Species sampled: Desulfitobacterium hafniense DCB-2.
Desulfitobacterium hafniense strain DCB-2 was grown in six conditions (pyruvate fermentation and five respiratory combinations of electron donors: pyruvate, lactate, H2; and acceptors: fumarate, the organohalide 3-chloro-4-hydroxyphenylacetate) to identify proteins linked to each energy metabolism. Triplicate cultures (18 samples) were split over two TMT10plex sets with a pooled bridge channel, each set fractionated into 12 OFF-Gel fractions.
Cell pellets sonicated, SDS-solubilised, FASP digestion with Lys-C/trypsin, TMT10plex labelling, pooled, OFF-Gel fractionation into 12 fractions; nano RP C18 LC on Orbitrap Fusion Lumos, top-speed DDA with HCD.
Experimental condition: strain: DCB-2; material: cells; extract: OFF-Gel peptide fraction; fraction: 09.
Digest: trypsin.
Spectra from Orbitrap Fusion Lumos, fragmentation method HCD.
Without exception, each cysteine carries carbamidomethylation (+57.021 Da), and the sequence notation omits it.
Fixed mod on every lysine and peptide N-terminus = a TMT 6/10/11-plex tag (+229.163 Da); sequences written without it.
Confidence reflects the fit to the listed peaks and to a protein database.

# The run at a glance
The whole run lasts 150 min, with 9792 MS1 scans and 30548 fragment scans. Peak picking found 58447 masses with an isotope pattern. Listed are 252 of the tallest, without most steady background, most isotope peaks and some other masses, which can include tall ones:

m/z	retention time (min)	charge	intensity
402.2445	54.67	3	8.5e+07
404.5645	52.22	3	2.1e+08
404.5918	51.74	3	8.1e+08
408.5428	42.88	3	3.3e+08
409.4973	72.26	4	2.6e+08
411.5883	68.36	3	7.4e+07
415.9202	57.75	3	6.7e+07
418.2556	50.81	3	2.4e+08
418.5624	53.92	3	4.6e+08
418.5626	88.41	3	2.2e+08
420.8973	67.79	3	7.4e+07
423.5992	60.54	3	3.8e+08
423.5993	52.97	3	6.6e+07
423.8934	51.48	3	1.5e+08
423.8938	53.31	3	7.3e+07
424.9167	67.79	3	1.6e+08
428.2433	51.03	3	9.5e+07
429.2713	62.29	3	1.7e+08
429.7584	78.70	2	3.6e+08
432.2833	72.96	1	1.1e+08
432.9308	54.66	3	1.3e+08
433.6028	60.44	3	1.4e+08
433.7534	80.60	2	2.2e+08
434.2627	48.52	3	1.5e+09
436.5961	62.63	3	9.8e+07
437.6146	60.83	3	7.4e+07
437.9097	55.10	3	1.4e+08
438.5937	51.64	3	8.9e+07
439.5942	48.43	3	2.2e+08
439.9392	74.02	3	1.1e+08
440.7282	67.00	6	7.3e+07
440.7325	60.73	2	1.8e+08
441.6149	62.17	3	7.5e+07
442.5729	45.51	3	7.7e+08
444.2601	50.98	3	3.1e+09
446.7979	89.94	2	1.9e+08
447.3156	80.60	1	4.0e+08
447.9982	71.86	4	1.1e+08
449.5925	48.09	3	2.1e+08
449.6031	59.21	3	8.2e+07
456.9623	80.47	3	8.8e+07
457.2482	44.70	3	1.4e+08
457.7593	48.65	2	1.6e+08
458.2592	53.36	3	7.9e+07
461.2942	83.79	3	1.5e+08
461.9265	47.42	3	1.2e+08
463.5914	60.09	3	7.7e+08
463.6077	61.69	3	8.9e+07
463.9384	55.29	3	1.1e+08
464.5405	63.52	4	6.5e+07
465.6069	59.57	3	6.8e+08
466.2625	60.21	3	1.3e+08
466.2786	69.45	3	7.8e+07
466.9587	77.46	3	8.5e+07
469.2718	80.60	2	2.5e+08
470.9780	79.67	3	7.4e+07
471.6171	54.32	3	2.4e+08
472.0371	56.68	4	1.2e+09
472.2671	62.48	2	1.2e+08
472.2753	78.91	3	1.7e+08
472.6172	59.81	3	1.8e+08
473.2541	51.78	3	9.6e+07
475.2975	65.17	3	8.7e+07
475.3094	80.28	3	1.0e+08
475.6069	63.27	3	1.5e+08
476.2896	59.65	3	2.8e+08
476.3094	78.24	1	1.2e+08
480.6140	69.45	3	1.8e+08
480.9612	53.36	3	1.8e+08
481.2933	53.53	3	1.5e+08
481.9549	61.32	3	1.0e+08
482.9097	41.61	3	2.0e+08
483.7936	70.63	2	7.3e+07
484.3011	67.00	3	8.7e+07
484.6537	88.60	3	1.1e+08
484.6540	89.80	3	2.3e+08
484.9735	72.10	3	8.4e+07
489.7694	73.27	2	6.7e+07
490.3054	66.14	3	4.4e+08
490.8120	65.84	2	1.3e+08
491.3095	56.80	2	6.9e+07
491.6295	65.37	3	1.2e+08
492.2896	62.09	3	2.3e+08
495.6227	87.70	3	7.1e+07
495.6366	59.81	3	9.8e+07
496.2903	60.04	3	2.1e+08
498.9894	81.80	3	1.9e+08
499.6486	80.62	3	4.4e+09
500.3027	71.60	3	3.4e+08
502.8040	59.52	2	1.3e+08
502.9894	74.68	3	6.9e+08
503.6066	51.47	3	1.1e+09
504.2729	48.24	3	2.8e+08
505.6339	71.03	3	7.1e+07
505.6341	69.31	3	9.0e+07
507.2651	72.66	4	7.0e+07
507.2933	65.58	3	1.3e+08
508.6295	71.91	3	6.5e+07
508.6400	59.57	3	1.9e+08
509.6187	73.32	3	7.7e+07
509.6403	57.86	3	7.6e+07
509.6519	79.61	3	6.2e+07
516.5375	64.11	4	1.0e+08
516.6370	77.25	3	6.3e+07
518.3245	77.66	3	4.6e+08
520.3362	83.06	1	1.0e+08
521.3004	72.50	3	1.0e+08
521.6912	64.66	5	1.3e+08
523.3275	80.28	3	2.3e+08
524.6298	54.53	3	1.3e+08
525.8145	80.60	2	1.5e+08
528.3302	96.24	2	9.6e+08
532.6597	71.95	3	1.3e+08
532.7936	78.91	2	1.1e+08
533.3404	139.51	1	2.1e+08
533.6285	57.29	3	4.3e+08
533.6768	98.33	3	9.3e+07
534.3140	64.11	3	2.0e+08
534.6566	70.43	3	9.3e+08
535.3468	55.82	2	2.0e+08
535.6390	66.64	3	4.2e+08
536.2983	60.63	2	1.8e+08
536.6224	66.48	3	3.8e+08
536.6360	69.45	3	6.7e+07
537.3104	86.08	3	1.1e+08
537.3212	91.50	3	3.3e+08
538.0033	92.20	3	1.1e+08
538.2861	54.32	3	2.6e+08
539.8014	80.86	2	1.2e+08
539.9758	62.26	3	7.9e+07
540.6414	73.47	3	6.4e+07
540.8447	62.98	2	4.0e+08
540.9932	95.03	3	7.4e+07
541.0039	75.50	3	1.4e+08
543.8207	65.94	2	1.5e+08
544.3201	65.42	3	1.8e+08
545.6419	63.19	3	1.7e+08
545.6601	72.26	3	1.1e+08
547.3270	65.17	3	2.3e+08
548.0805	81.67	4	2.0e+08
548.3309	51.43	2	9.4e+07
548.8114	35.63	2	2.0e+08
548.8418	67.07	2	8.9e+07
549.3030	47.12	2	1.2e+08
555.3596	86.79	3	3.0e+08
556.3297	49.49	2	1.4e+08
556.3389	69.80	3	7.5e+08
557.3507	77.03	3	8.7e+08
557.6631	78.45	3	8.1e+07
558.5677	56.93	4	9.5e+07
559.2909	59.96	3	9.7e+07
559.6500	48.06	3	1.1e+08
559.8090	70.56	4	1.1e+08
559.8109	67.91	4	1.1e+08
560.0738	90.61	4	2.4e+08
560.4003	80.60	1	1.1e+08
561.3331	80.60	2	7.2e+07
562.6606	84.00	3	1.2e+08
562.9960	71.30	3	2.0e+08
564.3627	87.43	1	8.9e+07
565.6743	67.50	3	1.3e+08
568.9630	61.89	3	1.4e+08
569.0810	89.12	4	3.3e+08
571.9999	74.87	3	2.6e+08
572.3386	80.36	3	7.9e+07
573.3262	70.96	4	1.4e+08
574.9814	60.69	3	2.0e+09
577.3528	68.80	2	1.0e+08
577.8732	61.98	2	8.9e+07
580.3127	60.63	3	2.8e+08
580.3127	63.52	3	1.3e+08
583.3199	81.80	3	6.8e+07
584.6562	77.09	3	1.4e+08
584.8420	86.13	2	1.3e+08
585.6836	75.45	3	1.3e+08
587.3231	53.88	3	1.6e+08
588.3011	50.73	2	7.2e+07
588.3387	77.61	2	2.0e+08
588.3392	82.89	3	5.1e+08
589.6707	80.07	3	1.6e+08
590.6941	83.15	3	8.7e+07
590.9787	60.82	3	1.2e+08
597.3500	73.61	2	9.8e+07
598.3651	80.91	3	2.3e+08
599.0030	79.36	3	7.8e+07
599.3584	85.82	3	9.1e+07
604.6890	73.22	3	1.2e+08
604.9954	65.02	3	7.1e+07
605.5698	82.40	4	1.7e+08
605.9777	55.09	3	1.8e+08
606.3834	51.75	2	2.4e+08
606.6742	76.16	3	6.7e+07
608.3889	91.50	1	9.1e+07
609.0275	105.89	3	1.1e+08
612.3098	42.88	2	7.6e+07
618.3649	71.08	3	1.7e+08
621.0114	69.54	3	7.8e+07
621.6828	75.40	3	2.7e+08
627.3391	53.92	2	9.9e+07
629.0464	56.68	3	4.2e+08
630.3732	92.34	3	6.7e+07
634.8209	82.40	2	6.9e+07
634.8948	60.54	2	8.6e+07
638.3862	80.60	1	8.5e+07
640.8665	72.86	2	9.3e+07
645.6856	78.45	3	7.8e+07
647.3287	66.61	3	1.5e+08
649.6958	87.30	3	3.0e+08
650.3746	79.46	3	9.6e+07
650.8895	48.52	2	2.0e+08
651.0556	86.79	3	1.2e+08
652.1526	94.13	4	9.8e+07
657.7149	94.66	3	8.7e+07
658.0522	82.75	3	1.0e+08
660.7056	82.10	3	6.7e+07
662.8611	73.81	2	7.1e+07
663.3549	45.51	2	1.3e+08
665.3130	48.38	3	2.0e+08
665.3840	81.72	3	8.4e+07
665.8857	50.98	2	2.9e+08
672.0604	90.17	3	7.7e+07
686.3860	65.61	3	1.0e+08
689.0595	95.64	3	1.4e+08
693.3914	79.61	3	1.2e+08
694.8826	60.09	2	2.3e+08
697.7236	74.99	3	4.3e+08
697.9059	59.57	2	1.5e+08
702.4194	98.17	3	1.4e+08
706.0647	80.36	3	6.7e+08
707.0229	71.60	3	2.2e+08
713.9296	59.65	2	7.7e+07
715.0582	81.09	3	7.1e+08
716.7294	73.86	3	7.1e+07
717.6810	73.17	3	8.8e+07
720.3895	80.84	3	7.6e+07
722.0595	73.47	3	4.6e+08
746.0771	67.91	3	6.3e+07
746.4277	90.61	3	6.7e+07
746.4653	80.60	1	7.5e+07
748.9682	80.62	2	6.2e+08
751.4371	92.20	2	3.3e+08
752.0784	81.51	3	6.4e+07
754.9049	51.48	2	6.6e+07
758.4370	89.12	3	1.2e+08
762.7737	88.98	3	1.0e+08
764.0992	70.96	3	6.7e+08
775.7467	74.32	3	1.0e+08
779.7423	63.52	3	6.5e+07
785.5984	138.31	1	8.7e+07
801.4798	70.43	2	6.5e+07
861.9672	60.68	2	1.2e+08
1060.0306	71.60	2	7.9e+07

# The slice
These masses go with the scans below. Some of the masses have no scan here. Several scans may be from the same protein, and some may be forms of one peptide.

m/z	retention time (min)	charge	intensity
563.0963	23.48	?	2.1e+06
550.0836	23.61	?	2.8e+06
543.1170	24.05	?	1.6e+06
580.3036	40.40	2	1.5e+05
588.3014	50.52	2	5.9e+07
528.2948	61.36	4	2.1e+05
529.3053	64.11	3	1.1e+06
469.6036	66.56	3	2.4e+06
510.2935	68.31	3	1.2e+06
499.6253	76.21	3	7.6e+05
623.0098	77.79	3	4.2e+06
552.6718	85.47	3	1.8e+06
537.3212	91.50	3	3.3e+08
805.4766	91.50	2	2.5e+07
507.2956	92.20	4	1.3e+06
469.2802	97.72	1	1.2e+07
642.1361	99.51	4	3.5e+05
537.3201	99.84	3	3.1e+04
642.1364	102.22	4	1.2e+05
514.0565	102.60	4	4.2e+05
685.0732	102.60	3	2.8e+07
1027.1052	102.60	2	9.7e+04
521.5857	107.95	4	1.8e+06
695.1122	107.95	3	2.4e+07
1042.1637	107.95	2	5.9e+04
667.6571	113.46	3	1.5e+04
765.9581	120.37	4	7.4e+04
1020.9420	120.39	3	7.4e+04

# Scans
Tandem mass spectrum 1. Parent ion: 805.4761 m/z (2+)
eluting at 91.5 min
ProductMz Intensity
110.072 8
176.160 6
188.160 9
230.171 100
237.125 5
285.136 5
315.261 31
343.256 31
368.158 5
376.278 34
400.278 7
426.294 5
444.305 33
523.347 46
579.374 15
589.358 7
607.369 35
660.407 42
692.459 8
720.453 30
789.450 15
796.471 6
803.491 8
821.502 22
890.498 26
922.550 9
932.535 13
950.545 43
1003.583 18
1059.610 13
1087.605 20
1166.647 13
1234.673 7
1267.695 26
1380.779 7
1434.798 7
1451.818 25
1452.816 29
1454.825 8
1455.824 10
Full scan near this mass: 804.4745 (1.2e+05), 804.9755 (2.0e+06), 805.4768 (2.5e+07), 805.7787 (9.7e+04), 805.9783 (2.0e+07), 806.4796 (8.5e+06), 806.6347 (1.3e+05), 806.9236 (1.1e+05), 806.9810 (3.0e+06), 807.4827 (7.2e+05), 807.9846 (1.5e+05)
Fragment annotation:
376.278	y(1)
523.347	y(2)
660.407	y(3)
789.450	y(4)
890.498	y(5)
1003.583	y(6)
1166.647	y(7)
1267.695	y(8)
343.256	b(1)
444.305	b(2)
607.369	b(3)
720.453	b(4)
821.502	b(5)
950.545	b(6)
1087.605	b(7)
1234.673	b(8)
426.294	b(2)-H2O
589.358	b(3)-H2O
803.491	b(5)-H2O
932.535	b(6)-H2O
315.261	a(1)
579.374	a(3)
692.459	a(4)
922.550	a(6)
1059.610	a(7)
796.471	precursor-H2O++
285.136	int HF
368.158	int TEH
110.072	imm H
230.171	cleaved tag
Suggested sequence: ITYLTEHFK (99%)
Protein: Small ribosomal subunit protein uS15 (rpsO, Q24UJ1)

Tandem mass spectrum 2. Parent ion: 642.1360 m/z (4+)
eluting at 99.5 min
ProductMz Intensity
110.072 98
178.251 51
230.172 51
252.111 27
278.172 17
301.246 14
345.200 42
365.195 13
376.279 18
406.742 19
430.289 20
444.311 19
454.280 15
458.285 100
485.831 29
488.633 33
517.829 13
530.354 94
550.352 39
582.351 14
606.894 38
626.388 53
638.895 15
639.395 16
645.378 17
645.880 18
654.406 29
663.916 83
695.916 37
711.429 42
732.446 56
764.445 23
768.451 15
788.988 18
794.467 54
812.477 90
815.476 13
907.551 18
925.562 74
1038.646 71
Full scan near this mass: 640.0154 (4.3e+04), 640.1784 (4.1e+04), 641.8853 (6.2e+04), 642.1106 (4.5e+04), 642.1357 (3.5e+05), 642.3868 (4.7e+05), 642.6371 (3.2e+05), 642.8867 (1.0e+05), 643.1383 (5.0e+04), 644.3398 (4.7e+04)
Fragment annotation:
376.279	y(1)
530.354	y(3)
444.311	y(4)++
517.829	y(5)++
582.351	y(6)++
638.895	y(7)++
695.916	y(8)++
764.445	y(9)++
345.200	b(1)
458.285	b(2)
654.406	b(4)
711.429	b(5)
812.477	b(6)
925.562	b(7)
1038.646	b(8)
645.378	b(10)++
485.831	y(5)-CH4SO++
550.352	y(6)-CH4SO++
606.894	y(7)-CH4SO++
663.916	y(8)-CH4SO++
732.446	y(9)-CH4SO++
794.467	b(6)-H2O
907.551	b(7)-H2O
430.289	a(2)
252.111	int HN
365.195	int LHN
110.072	imm H
230.172	cleaved tag
639.395	y(7)++ iso1
645.880	b(10)++ iso1
Suggested sequence: N[Deamidated]IPVGTLLHNIEM[Oxidation]KPGK (99%)
Protein: Large ribosomal subunit protein uL2 (rplB, B8G1W9)

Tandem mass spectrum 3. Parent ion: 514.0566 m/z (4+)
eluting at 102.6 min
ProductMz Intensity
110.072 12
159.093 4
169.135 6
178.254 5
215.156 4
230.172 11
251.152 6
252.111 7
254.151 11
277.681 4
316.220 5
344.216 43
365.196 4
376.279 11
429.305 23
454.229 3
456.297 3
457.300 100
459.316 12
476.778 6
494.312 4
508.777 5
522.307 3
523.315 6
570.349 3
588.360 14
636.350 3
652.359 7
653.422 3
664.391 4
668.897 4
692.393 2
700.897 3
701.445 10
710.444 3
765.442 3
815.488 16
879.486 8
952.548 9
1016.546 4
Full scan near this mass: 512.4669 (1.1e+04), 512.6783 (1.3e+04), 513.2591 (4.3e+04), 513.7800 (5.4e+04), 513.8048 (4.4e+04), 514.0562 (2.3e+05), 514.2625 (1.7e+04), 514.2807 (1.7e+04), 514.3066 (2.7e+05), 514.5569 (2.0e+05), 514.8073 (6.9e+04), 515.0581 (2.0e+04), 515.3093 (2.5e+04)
Fragment annotation:
376.279	y(1)
523.315	y(2)
652.359	y(3)
765.442	y(4)
879.486	y(5)
1016.546	y(6)
508.777	y(6)++
700.897	y(10)++
344.216	b(1)
457.300	b(2)
653.422	b(4)
710.444	b(5)
459.316	y(2)-CH4SO
588.360	y(3)-CH4SO
701.445	y(4)-CH4SO
815.488	y(5)-CH4SO
952.548	y(6)-CH4SO
476.778	y(6)-CH4SO++
668.897	y(10)-CH4SO++
316.220	a(1)
429.305	a(2)
251.152	int LH
252.111	int HN
254.151	int PVG
365.196	int LHN
110.072	imm H
230.172	cleaved tag
Suggested sequence: NIPVGTLLHNIEM[Oxidation]K (99%)
Protein: Large ribosomal subunit protein uL2 (rplB, B8G1W9)

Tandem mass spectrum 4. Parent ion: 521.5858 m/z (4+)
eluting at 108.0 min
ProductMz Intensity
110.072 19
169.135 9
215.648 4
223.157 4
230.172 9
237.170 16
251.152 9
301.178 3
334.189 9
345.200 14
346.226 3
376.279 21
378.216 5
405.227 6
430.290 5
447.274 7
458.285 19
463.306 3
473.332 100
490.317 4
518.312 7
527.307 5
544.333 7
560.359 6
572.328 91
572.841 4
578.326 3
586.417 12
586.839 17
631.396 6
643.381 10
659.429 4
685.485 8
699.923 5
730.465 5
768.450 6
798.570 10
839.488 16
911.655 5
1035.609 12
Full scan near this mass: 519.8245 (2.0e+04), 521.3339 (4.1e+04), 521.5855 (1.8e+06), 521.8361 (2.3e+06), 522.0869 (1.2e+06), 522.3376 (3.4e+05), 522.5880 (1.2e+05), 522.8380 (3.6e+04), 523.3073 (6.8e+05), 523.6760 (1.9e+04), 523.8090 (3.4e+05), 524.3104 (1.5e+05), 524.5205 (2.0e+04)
Fragment annotation:
376.279	y(1)
473.332	y(2)
237.170	y(2)++
586.417	y(3)
685.485	y(4)
798.570	y(5)
911.655	y(6)
345.200	b(1)
458.285	b(2)
572.328	b(3)
768.450	b(5)
839.488	b(6)
1035.609	b(8)
586.839	b(9)++
643.381	b(10)++
699.923	b(11)++
578.326	b(9)-NH3++
430.290	a(2)
544.333	a(3)
223.157	int HL-CO
251.152	int HL
334.189	int PVH
405.227	int APVH
447.274	int PVHL
463.306	int VHLL
560.359	int PVHLL
659.429	int PVHLLV
110.072	imm H
230.172	cleaved tag
Suggested sequence: DINPVAPVHLLVIPK (99%)
Protein: Histidine triad (HIT) protein (Dhaf_4293, B8FUM8)

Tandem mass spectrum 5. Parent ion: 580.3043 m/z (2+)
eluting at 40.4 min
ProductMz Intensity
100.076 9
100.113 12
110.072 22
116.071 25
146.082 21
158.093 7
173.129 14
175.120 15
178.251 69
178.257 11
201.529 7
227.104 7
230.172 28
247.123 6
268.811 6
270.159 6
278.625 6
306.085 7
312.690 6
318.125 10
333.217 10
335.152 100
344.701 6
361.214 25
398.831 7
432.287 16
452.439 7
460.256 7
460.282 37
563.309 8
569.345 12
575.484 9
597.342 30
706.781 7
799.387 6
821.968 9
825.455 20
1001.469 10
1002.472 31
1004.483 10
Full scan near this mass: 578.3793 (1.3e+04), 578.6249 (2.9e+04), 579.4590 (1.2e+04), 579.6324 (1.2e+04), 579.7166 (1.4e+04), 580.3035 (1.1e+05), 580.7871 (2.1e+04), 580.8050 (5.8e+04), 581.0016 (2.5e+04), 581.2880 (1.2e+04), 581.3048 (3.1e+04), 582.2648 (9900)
Fragment annotation:
175.120	y(1)
335.152	y(2)
799.387	y(6)
361.214	b(1)
460.282	b(2)
597.342	b(3)
825.455	b(5)
158.093	y(1)-NH3
318.125	y(2)-NH3
333.217	a(1)
432.287	a(2)
569.345	a(3)
110.072	imm H
230.172	cleaved tag
Suggested sequence: MVHIDCR (98%)
Protein: Large ribosomal subunit protein uL2 (rplB, B8G1W9)

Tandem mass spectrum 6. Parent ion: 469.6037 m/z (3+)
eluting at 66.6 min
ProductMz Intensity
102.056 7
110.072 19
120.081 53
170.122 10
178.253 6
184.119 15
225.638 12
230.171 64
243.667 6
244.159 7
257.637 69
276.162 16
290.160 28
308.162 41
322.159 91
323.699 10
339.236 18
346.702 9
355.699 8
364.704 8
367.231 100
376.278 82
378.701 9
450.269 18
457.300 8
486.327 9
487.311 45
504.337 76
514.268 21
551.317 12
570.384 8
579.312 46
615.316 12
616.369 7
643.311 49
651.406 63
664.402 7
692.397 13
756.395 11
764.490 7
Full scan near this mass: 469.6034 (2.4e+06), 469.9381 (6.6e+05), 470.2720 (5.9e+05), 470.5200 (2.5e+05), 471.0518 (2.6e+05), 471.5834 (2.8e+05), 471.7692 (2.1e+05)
Fragment annotation:
376.278	y(1)
504.337	y(2)
651.406	y(3)
764.490	y(4)
367.231	b(1)
184.119	b(1)++
514.268	b(2)
257.637	b(2)++
643.311	b(3)
322.159	b(3)++
756.395	b(4)
378.701	b(4)++
486.327	y(2)-H2O
487.311	y(2)-NH3
244.159	y(2)-NH3++
450.269	b(2)-CH4SO
579.312	b(3)-CH4SO
692.397	b(4)-CH4SO
339.236	a(1)
615.316	a(3)
102.056	imm E
110.072	imm H
120.081	imm F
230.171	cleaved tag
Suggested sequence: HM[Oxidation]ELFQK (99%)
Protein: Transcriptional regulator, MerR family (Dhaf_2028, B8FRF0)

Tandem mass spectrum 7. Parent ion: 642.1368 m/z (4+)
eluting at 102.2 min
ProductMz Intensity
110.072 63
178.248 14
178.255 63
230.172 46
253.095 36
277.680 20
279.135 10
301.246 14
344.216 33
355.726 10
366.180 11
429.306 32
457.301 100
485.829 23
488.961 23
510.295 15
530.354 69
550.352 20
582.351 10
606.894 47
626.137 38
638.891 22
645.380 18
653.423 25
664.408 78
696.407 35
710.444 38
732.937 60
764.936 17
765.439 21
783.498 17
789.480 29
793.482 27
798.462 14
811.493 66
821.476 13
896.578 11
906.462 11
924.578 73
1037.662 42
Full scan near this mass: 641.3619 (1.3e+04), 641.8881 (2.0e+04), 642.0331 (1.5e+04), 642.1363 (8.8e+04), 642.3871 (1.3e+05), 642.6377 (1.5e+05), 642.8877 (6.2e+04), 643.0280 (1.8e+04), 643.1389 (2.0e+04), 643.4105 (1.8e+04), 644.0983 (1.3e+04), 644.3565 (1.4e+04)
The same precursor as scan 2, but 3 min later. A modification may sit on another residue here, which would move the fragments between the two sites. Shared peaks include scan 2's b(10)++, y(3), y(6)++ and y(7)++.
Fragment annotation:
530.354	y(3)
582.351	y(6)++
638.891	y(7)++
696.407	y(8)++
764.936	y(9)++
510.295	y(9)+++
821.476	y(10)++
344.216	b(1)
457.301	b(2)
653.423	b(4)
710.444	b(5)
811.493	b(6)
924.578	b(7)
1037.662	b(8)
645.380	b(10)++
550.352	y(6)-CH4SO++
606.894	y(7)-CH4SO++
664.408	y(8)-CH4SO++
732.937	y(9)-CH4SO++
789.480	y(10)-CH4SO++
793.482	b(6)-H2O
429.306	a(2)
783.498	a(6)
896.578	a(7)
626.137	precursor-CH4SO++++
253.095	int HN[Deamidated]
366.180	int LHN[Deamidated]
110.072	imm H
230.172	cleaved tag
765.439	y(9)++ iso1
Suggested sequence: NIPVGTLLHN[Deamidated]IEM[Oxidation]KPGK (98%)
Protein: Large ribosomal subunit protein uL2 (rplB, B8G1W9)

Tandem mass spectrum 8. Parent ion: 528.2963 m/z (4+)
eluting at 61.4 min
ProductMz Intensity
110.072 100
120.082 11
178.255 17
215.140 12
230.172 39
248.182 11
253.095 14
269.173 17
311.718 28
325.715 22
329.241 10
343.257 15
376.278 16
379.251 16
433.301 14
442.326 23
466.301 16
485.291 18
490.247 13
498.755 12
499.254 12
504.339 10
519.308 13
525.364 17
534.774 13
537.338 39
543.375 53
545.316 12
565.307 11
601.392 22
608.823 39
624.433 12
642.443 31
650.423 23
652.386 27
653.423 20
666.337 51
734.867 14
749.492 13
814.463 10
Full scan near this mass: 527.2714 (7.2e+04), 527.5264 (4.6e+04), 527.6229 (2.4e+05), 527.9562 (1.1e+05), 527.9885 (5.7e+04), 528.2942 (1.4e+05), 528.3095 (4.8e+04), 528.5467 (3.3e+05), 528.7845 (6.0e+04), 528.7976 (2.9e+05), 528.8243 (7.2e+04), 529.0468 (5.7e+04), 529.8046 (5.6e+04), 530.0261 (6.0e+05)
Fragment annotation:
376.278	y(1)
433.301	y(2)
504.339	y(3)
601.392	y(4)
379.251	y(5)++
485.291	y(7)++
565.307	y(8)++
608.823	y(9)++
666.337	y(10)++
734.867	y(11)++
490.247	y(11)+++
343.257	b(1)
442.326	b(2)
543.375	b(3)
642.443	b(4)
525.364	b(3)-H2O
624.433	b(4)-H2O
253.095	int HD
110.072	imm H
230.172	cleaved tag
Suggested sequence: IVTVHDSCPDRPAGK (99%)
Protein: 4Fe-4S ferredoxin-type domain-containing protein (Dhaf_1874, B8FQM5)

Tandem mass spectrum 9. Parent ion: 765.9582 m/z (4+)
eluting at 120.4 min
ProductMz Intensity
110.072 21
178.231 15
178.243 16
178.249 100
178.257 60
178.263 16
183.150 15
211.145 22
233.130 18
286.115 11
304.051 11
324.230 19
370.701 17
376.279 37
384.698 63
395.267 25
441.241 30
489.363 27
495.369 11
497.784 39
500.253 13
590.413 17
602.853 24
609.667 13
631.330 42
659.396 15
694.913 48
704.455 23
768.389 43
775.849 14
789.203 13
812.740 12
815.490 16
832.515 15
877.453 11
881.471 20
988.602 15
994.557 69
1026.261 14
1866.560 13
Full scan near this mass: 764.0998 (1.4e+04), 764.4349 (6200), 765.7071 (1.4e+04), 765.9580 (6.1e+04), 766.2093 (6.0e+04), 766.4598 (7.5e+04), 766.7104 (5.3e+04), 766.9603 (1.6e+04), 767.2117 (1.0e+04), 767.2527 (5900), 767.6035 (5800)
Fragment annotation:
376.279	y(1)
489.363	y(2)
590.413	y(3)
704.455	y(4)
832.515	y(5)
988.602	y(7)
631.330	b(4)
768.389	b(5)
384.698	b(5)++
881.471	b(6)
441.241	b(6)++
994.557	b(7)
497.784	b(7)++
602.853	b(9)++
659.396	b(10)++
694.913	b(11)++
815.490	y(5)-NH3
183.150	int IP-CO
211.145	int IP
324.230	int IIP
395.267	int PILA
110.072	imm H
Suggested sequence: AESNHIIPILALPLPYTGVQNTIK (99%)
Protein: Lipolytic protein G-D-S-L family (Dhaf_4411, B8FVL4)

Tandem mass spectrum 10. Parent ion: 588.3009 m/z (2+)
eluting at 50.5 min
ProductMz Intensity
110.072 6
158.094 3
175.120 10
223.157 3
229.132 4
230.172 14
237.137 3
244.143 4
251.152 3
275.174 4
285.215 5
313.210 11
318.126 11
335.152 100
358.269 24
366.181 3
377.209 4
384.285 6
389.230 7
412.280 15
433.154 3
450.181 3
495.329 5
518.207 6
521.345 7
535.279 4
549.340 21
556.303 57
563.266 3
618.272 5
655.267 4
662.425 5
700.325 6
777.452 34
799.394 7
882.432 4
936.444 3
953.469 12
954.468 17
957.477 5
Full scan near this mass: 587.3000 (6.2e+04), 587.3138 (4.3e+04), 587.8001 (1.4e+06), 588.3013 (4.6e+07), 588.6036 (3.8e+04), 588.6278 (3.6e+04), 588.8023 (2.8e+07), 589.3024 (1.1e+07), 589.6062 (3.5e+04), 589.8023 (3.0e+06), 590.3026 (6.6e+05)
Against scan 5, the neutral mass is about 15.99 Da heavier. The peaks in common include that scan's y(1), y(2) and y(6). Moved by the same mass: scan 5's b(1) to 377.209.
Fragment annotation:
175.120	y(1)
335.152	y(2)
450.181	y(3)
563.266	y(4)
700.325	y(5)
799.394	y(6)
377.209	b(1)
158.094	y(1)-NH3
318.126	y(2)-NH3
433.154	y(3)-NH3
412.280	b(2)-CH4SO
549.340	b(3)-CH4SO
662.425	b(4)-CH4SO
777.452	b(5)-CH4SO
556.303	precursor-CH4SO++
366.181	int HID
110.072	imm H
230.172	cleaved tag
Suggested sequence: M[Oxidation]VHIDCR (99%)
Protein: Large ribosomal subunit protein uL2 (rplB, B8G1W9)

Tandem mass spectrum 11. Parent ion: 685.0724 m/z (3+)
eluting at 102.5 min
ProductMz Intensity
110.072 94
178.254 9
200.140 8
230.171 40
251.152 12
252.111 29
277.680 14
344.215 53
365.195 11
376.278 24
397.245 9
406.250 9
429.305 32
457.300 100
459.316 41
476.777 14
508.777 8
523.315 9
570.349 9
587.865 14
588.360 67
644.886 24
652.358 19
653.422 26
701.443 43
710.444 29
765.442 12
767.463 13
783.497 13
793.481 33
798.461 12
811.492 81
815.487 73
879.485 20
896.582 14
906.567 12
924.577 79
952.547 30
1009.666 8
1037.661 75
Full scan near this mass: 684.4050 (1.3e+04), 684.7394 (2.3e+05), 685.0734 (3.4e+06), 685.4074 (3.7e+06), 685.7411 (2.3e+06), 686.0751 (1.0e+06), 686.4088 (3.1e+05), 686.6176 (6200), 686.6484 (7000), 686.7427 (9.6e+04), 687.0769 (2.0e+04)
The same neutral mass as scan 3, at another charge and at about the same time. Recurring here: scan 3's b(4), b(5), y(1), y(2), y(3), y(4), y(5) and y(6)++.
Fragment annotation:
376.278	y(1)
523.315	y(2)
652.358	y(3)
765.442	y(4)
879.485	y(5)
508.777	y(6)++
344.215	b(1)
457.300	b(2)
653.422	b(4)
710.444	b(5)
811.492	b(6)
924.577	b(7)
1037.661	b(8)
587.865	b(9)++
644.886	b(10)++
459.316	y(2)-CH4SO
588.360	y(3)-CH4SO
701.443	y(4)-CH4SO
815.487	y(5)-CH4SO
952.547	y(6)-CH4SO
476.777	y(6)-CH4SO++
793.481	b(6)-H2O
906.567	b(7)-H2O
429.305	a(2)
783.497	a(6)
896.582	a(7)
1009.666	a(8)
251.152	int LH
252.111	int HN
365.195	int LHN
110.072	imm H
230.171	cleaved tag
Suggested sequence: NIPVGTLLHNIEM[Oxidation]K (99%)
Protein: Large ribosomal subunit protein uL2 (rplB, B8G1W9)

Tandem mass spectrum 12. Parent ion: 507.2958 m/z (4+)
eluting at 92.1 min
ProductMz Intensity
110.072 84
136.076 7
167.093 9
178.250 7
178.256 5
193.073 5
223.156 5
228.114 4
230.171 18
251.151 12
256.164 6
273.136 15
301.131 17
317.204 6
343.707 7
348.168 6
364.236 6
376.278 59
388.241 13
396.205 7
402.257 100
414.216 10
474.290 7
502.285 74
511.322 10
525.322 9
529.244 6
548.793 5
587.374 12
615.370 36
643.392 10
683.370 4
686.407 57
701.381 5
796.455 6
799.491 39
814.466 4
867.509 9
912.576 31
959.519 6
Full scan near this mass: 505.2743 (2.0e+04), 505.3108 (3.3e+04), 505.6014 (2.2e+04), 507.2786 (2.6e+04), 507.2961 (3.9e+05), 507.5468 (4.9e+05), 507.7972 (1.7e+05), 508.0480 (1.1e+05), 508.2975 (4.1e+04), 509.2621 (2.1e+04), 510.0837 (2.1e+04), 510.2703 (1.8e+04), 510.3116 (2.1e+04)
Fragment annotation:
376.278	y(1)
701.381	y(4)
814.466	y(5)
317.204	b(1)
388.241	b(2)
502.285	b(3)
615.370	b(4)
686.407	b(5)
799.491	b(6)
912.576	b(7)
525.322	b(8)++
511.322	y(2)-H2O
683.370	y(4)-H2O
796.455	y(5)-H2O
959.519	y(6)-H2O
548.793	y(7)-H2O++
474.290	a(3)
587.374	a(4)
223.156	int LH-CO
251.151	int LH
273.136	int HY-CO
301.131	int HY
364.236	int LLH
414.216	int LHY
529.244	int HYLD
110.072	imm H
136.076	imm Y
230.171	cleaved tag
Suggested sequence: SANIALLHYLDGH[Oxidation]K (75%); else other (25%)
Protein: Large ribosomal subunit protein uL2 (rplB, B8G1W9), if the peptide is right

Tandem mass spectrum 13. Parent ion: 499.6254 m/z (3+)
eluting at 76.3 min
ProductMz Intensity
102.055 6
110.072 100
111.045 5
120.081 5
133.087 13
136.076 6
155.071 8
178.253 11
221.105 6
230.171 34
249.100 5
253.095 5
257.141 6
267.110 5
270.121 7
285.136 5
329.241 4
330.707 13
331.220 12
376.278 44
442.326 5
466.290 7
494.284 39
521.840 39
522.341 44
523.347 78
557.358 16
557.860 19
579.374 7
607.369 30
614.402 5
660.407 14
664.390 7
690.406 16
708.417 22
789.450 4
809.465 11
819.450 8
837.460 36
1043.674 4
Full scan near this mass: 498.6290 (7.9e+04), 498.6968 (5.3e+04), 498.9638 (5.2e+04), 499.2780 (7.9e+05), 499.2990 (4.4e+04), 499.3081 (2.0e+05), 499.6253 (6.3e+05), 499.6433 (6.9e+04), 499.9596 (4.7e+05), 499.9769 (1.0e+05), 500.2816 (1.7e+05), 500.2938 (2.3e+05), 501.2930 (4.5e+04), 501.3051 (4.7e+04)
Compared with scan 1, this peptide measures about 113.08 Da lighter. Shared peaks include scan 1's y(1), y(2), y(3) and y(4). Shifted by that mass: that scan's b(2) to 331.220 (b(1) here), b(3) to 494.284 (b(2) here), b(4) to 607.369 (b(3) here), b(5) to 708.417 (b(4) here), b(6) to 837.460 (b(5) here).
Fragment annotation:
376.278	y(1)
523.347	y(2)
660.407	y(3)
330.707	y(3)++
789.450	y(4)
331.220	b(1)
494.284	b(2)
607.369	b(3)
708.417	b(4)
837.460	b(5)
690.406	b(4)-H2O
819.450	b(5)-H2O
466.290	a(2)
579.374	a(3)
809.465	a(5)
249.100	int EH-H2O
257.141	int HF-CO
267.110	int EH
285.136	int HF
102.055	imm E
110.072	imm H
120.081	imm F
136.076	imm Y
230.171	cleaved tag
Suggested sequence: TYLTEHFK (99%)
Protein: Small ribosomal subunit protein uS15 (rpsO, Q24UJ1)

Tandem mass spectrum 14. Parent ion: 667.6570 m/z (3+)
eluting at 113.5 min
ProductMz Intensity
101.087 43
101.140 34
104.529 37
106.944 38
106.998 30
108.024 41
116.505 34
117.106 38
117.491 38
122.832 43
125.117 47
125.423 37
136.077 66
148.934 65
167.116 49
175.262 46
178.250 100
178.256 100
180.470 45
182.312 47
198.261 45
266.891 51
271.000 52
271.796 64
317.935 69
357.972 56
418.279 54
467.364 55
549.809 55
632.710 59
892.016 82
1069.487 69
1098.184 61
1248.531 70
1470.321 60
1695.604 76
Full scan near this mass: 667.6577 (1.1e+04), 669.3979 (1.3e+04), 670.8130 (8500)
Fragment annotation: no ion series assigned
Suggested sequence: unidentified

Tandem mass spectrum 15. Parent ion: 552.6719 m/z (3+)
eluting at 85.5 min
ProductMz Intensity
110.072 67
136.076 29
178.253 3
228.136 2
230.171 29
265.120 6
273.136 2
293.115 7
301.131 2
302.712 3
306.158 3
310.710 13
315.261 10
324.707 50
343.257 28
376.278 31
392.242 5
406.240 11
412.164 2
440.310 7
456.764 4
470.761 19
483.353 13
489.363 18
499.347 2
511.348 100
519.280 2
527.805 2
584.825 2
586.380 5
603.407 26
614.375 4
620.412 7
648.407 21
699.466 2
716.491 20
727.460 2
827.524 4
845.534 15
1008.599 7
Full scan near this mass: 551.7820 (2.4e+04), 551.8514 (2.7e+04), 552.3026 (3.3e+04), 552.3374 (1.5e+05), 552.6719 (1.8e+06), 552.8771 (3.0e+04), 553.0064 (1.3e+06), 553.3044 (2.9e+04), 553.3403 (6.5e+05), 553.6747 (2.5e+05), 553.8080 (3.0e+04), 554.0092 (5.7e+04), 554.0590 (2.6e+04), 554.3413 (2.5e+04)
Fragment annotation:
376.278	y(1)
489.363	y(2)
603.407	y(3)
716.491	y(4)
845.534	y(5)
1008.599	y(6)
343.257	b(1)
440.310	b(2)
511.348	b(3)
648.407	b(4)
324.707	b(4)++
406.240	b(5)++
470.761	b(6)++
586.380	y(3)-NH3
699.466	y(4)-NH3
827.524	y(5)-H2O
315.261	a(1)
483.353	a(3)
620.412	a(4)
228.136	int LN
265.120	int YE-CO
273.136	int HY-CO
293.115	int YE
301.131	int HY
306.158	int PAH
110.072	imm H
136.076	imm Y
230.171	cleaved tag
Suggested sequence: IPAHYELNLK (99%)
Protein: Cys-tRNA(Pro)/Cys-tRNA(Cys) deacylase (Dhaf_4879, B8G0D7)

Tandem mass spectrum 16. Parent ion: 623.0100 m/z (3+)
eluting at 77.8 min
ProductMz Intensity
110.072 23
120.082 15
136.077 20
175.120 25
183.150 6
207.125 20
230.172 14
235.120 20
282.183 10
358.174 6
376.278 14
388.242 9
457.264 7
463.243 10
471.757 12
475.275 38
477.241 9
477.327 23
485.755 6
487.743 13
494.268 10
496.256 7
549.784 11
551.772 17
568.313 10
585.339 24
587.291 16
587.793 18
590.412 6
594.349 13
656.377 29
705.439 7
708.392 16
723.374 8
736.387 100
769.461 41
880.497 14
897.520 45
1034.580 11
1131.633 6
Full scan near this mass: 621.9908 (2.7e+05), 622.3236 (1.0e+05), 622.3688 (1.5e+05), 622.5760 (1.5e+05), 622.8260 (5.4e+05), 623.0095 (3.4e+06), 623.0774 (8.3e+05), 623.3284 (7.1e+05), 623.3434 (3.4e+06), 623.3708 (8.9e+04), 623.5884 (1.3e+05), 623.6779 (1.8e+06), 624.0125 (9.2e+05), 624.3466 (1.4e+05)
Fragment annotation:
175.120	y(1)
585.339	y(5)
656.377	y(6)
769.461	y(7)
897.520	y(8)
1034.580	y(9)
1131.633	y(10)
388.242	b(2)
475.275	b(3)
736.387	b(5)
485.755	b(7)++
549.784	b(8)++
358.174	y(3)-NH3
568.313	y(5)-NH3
880.497	y(8)-NH3
457.264	b(3)-H2O
477.241	b(7)-NH3++
708.392	a(5)
207.125	int PH-CO
235.120	int PH
282.183	int IAP
110.072	imm H
120.082	imm F
230.172	cleaved tag
Suggested sequence: SASFNPHQIAPLAER (99%)
Protein: Replication-associated recombination protein A (Dhaf_3583, B8FQR3)

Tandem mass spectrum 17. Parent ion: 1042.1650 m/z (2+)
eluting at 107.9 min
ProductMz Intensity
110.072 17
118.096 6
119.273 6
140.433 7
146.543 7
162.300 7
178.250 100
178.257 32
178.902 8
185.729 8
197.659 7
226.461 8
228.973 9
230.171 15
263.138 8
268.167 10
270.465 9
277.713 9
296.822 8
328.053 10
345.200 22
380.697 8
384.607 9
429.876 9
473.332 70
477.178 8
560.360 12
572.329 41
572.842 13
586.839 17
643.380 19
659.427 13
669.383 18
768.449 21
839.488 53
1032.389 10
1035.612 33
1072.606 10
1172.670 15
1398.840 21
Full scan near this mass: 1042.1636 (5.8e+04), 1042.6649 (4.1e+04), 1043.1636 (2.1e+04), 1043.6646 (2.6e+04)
Same neutral mass as scan 4, in a different charge state and at about the same time. Recurring here: scan 4's b(1), b(3), b(5), b(6), b(8), b(9)++, b(10)++ and y(2).
Fragment annotation:
473.332	y(2)
345.200	b(1)
572.329	b(3)
669.383	b(4)
768.449	b(5)
839.488	b(6)
1035.612	b(8)
1172.670	b(9)
586.839	b(9)++
643.380	b(10)++
1398.840	b(11)
268.167	int PVA
560.360	int PVHLL
659.427	int PVHLLV
110.072	imm H
230.171	cleaved tag
Suggested sequence: DINPVAPVHLLVIPK (99%)
Protein: Histidine triad (HIT) protein (Dhaf_4293, B8FUM8)

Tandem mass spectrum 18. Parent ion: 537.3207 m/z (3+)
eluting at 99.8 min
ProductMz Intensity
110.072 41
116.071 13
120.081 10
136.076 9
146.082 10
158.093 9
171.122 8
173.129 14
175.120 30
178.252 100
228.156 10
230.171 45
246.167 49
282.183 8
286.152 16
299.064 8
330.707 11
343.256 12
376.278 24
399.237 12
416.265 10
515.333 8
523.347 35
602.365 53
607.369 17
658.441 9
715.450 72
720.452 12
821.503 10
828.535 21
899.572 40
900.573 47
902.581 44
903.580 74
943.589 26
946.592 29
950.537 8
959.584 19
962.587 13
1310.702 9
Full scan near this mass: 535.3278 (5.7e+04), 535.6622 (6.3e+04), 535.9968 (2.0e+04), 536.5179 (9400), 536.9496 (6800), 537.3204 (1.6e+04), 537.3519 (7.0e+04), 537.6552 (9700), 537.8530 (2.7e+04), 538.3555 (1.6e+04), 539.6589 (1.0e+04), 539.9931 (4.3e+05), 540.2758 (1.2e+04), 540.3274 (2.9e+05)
Same neutral mass as scan 1, in a different charge state, but 8 min later. Recurring here: scan 1's b(1), b(3), b(4), b(5), b(6), y(1) and y(2).
Fragment annotation:
376.278	y(1)
523.347	y(2)
330.707	y(3)++
343.256	b(1)
607.369	b(3)
720.452	b(4)
821.503	b(5)
950.537	b(6)
110.072	imm H
120.081	imm F
136.076	imm Y
230.171	cleaved tag
Suggested sequence: ITYLTEHFK (99%)
Protein: Small ribosomal subunit protein uS15 (rpsO, Q24UJ1)

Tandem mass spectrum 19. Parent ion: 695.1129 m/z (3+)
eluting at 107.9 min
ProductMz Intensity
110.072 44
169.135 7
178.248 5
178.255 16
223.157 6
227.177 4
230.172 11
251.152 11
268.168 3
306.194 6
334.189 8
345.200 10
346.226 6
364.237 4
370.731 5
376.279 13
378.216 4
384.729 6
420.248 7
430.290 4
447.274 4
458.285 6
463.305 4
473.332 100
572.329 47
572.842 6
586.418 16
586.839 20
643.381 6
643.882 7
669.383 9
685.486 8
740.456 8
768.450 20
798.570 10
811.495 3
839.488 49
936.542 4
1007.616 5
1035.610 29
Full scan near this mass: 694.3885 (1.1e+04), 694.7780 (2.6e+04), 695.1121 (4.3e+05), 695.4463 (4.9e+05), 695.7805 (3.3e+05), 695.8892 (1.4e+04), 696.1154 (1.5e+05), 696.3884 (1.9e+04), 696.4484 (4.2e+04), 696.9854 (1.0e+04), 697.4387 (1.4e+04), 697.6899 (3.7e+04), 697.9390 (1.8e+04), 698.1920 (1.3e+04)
Same neutral mass as scan 17, at another charge and at about the same time. The peaks in common include that scan's b(3), b(4), b(5), b(6), b(8), b(9)++, b(10)++ and y(2).
Fragment annotation:
376.279	y(1)
473.332	y(2)
586.418	y(3)
685.486	y(4)
798.570	y(5)
345.200	b(1)
458.285	b(2)
572.329	b(3)
669.383	b(4)
768.450	b(5)
839.488	b(6)
936.542	b(7)
1035.610	b(8)
586.839	b(9)++
643.381	b(10)++
740.456	b(12)-H2O++
430.290	a(2)
811.495	a(6)
1007.616	a(8)
223.157	int HL-CO
227.177	int LL
251.152	int HL
268.168	int PVA
334.189	int PVH
364.237	int HLL
447.274	int PVHL
463.305	int VHLL
110.072	imm H
230.172	cleaved tag
643.882	b(10)++ iso1
Suggested sequence: DINPVAPVHLLVIPK (99%)
Protein: Histidine triad (HIT) protein (Dhaf_4293, B8FUM8)

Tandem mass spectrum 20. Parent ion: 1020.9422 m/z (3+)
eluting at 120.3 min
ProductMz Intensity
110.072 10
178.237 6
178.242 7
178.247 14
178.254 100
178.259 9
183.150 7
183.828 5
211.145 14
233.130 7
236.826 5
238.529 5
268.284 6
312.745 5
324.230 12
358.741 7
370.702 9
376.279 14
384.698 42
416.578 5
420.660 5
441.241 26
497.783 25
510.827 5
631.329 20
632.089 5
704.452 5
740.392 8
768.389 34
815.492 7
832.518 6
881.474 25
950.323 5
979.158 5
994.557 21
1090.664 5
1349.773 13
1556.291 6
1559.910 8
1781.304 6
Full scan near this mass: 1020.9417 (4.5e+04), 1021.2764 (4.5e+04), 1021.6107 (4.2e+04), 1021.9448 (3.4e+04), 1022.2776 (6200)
The same neutral mass as scan 9, in a different charge state and at about the same time. Shared peaks include scan 9's b(5)++, b(6), b(6)++, b(7), b(7)++, y(1), y(4) and y(5).
Fragment annotation:
376.279	y(1)
704.452	y(4)
832.518	y(5)
1349.773	y(10)
1559.910	y(12)
1090.664	y(18)++
631.329	b(4)
768.389	b(5)
384.698	b(5)++
881.474	b(6)
441.241	b(6)++
994.557	b(7)
497.783	b(7)++
815.492	y(5)-NH3
740.392	a(5)
183.150	int IP-CO
211.145	int IP
324.230	int IIP
110.072	imm H
Suggested sequence: AESNHIIPILALPLPYTGVQNTIK (90%)
Protein: Lipolytic protein G-D-S-L family (Dhaf_4411, B8FVL4)

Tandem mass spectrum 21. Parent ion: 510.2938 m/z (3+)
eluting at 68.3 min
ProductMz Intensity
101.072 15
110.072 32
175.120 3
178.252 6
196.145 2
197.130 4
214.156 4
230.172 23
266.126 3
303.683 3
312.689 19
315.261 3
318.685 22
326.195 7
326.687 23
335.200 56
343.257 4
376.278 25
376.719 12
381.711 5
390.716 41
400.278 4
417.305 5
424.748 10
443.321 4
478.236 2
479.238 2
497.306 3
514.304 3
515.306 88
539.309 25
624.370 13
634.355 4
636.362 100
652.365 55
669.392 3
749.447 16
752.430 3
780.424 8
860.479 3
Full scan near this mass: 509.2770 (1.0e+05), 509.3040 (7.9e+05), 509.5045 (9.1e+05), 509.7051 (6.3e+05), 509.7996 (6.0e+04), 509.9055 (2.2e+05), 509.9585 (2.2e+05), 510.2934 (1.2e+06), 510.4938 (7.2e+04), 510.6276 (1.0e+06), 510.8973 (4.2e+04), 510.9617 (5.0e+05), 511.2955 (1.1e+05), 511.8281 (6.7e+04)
Fragment annotation: no ion series assigned
Suggested sequence: not identified

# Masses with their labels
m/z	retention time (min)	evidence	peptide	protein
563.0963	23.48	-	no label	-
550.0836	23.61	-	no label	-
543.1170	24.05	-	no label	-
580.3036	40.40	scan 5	MVHIDCR	rplB
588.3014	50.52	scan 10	M[Oxidation]VHIDCR	rplB
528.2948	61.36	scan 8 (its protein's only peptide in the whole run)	IVTVHDSCPDRPAGK	4Fe-4S ferredoxin-type domain-containing protein (B8FQM5) (rests on one peptide)
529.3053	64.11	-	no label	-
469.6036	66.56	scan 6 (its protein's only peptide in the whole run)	HM[Oxidation]ELFQK	Transcriptional regulator, MerR family (B8FRF0) (rests on one peptide)
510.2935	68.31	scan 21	no label	-
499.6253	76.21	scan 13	TYLTEHFK	rpsO
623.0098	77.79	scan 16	SASFNPHQIAPLAER	Replication-associated recombination protein A (B8FQR3)
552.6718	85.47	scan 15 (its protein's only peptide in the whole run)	IPAHYELNLK	Cys-tRNA(Pro)/Cys-tRNA(Cys) deacylase (B8G0D7) (rests on one peptide)
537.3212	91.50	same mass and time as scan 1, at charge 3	ITYLTEHFK	rpsO
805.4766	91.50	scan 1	ITYLTEHFK	rpsO
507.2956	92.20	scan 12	SANIALLHYLDGH[Oxidation]K (uncertain)	rplB, if the peptide is right
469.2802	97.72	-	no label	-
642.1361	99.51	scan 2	N[Deamidated]IPVGTLLHNIEM[Oxidation]KPGK	rplB
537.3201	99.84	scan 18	ITYLTEHFK	rpsO
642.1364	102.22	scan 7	NIPVGTLLHN[Deamidated]IEM[Oxidation]KPGK	rplB
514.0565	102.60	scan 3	NIPVGTLLHNIEM[Oxidation]K	rplB
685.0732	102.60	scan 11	NIPVGTLLHNIEM[Oxidation]K	rplB
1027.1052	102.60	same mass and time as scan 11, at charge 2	NIPVGTLLHNIEM[Oxidation]K	rplB
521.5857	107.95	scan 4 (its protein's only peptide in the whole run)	DINPVAPVHLLVIPK	Histidine triad (HIT) protein (B8FUM8) (rests on one peptide)
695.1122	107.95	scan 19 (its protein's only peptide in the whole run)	DINPVAPVHLLVIPK	Histidine triad (HIT) protein (B8FUM8) (rests on one peptide)
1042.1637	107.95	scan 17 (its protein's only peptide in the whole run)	DINPVAPVHLLVIPK	Histidine triad (HIT) protein (B8FUM8) (rests on one peptide)
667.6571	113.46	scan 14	no label	-
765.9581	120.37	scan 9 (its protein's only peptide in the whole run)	AESNHIIPILALPLPYTGVQNTIK	Lipolytic protein G-D-S-L family (B8FVL4) (rests on one peptide)
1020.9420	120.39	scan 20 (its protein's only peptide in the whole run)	AESNHIIPILALPLPYTGVQNTIK	Lipolytic protein G-D-S-L family (B8FVL4) (rests on one peptide)

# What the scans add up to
- Scans 1, 13 and 18: 2 peptides of Small ribosomal subunit protein uS15 (rpsO, Q24UJ1). These scans cover residues 35-43 of its 88 residues.
- Scans 2, 3, 5, 7, 10 and 11: 3 peptides of Large ribosomal subunit protein uL2 (rplB, B8G1W9). These scans cover residues 134-150 and 183-189 of its 276 residues. Scan 12 may belong here too.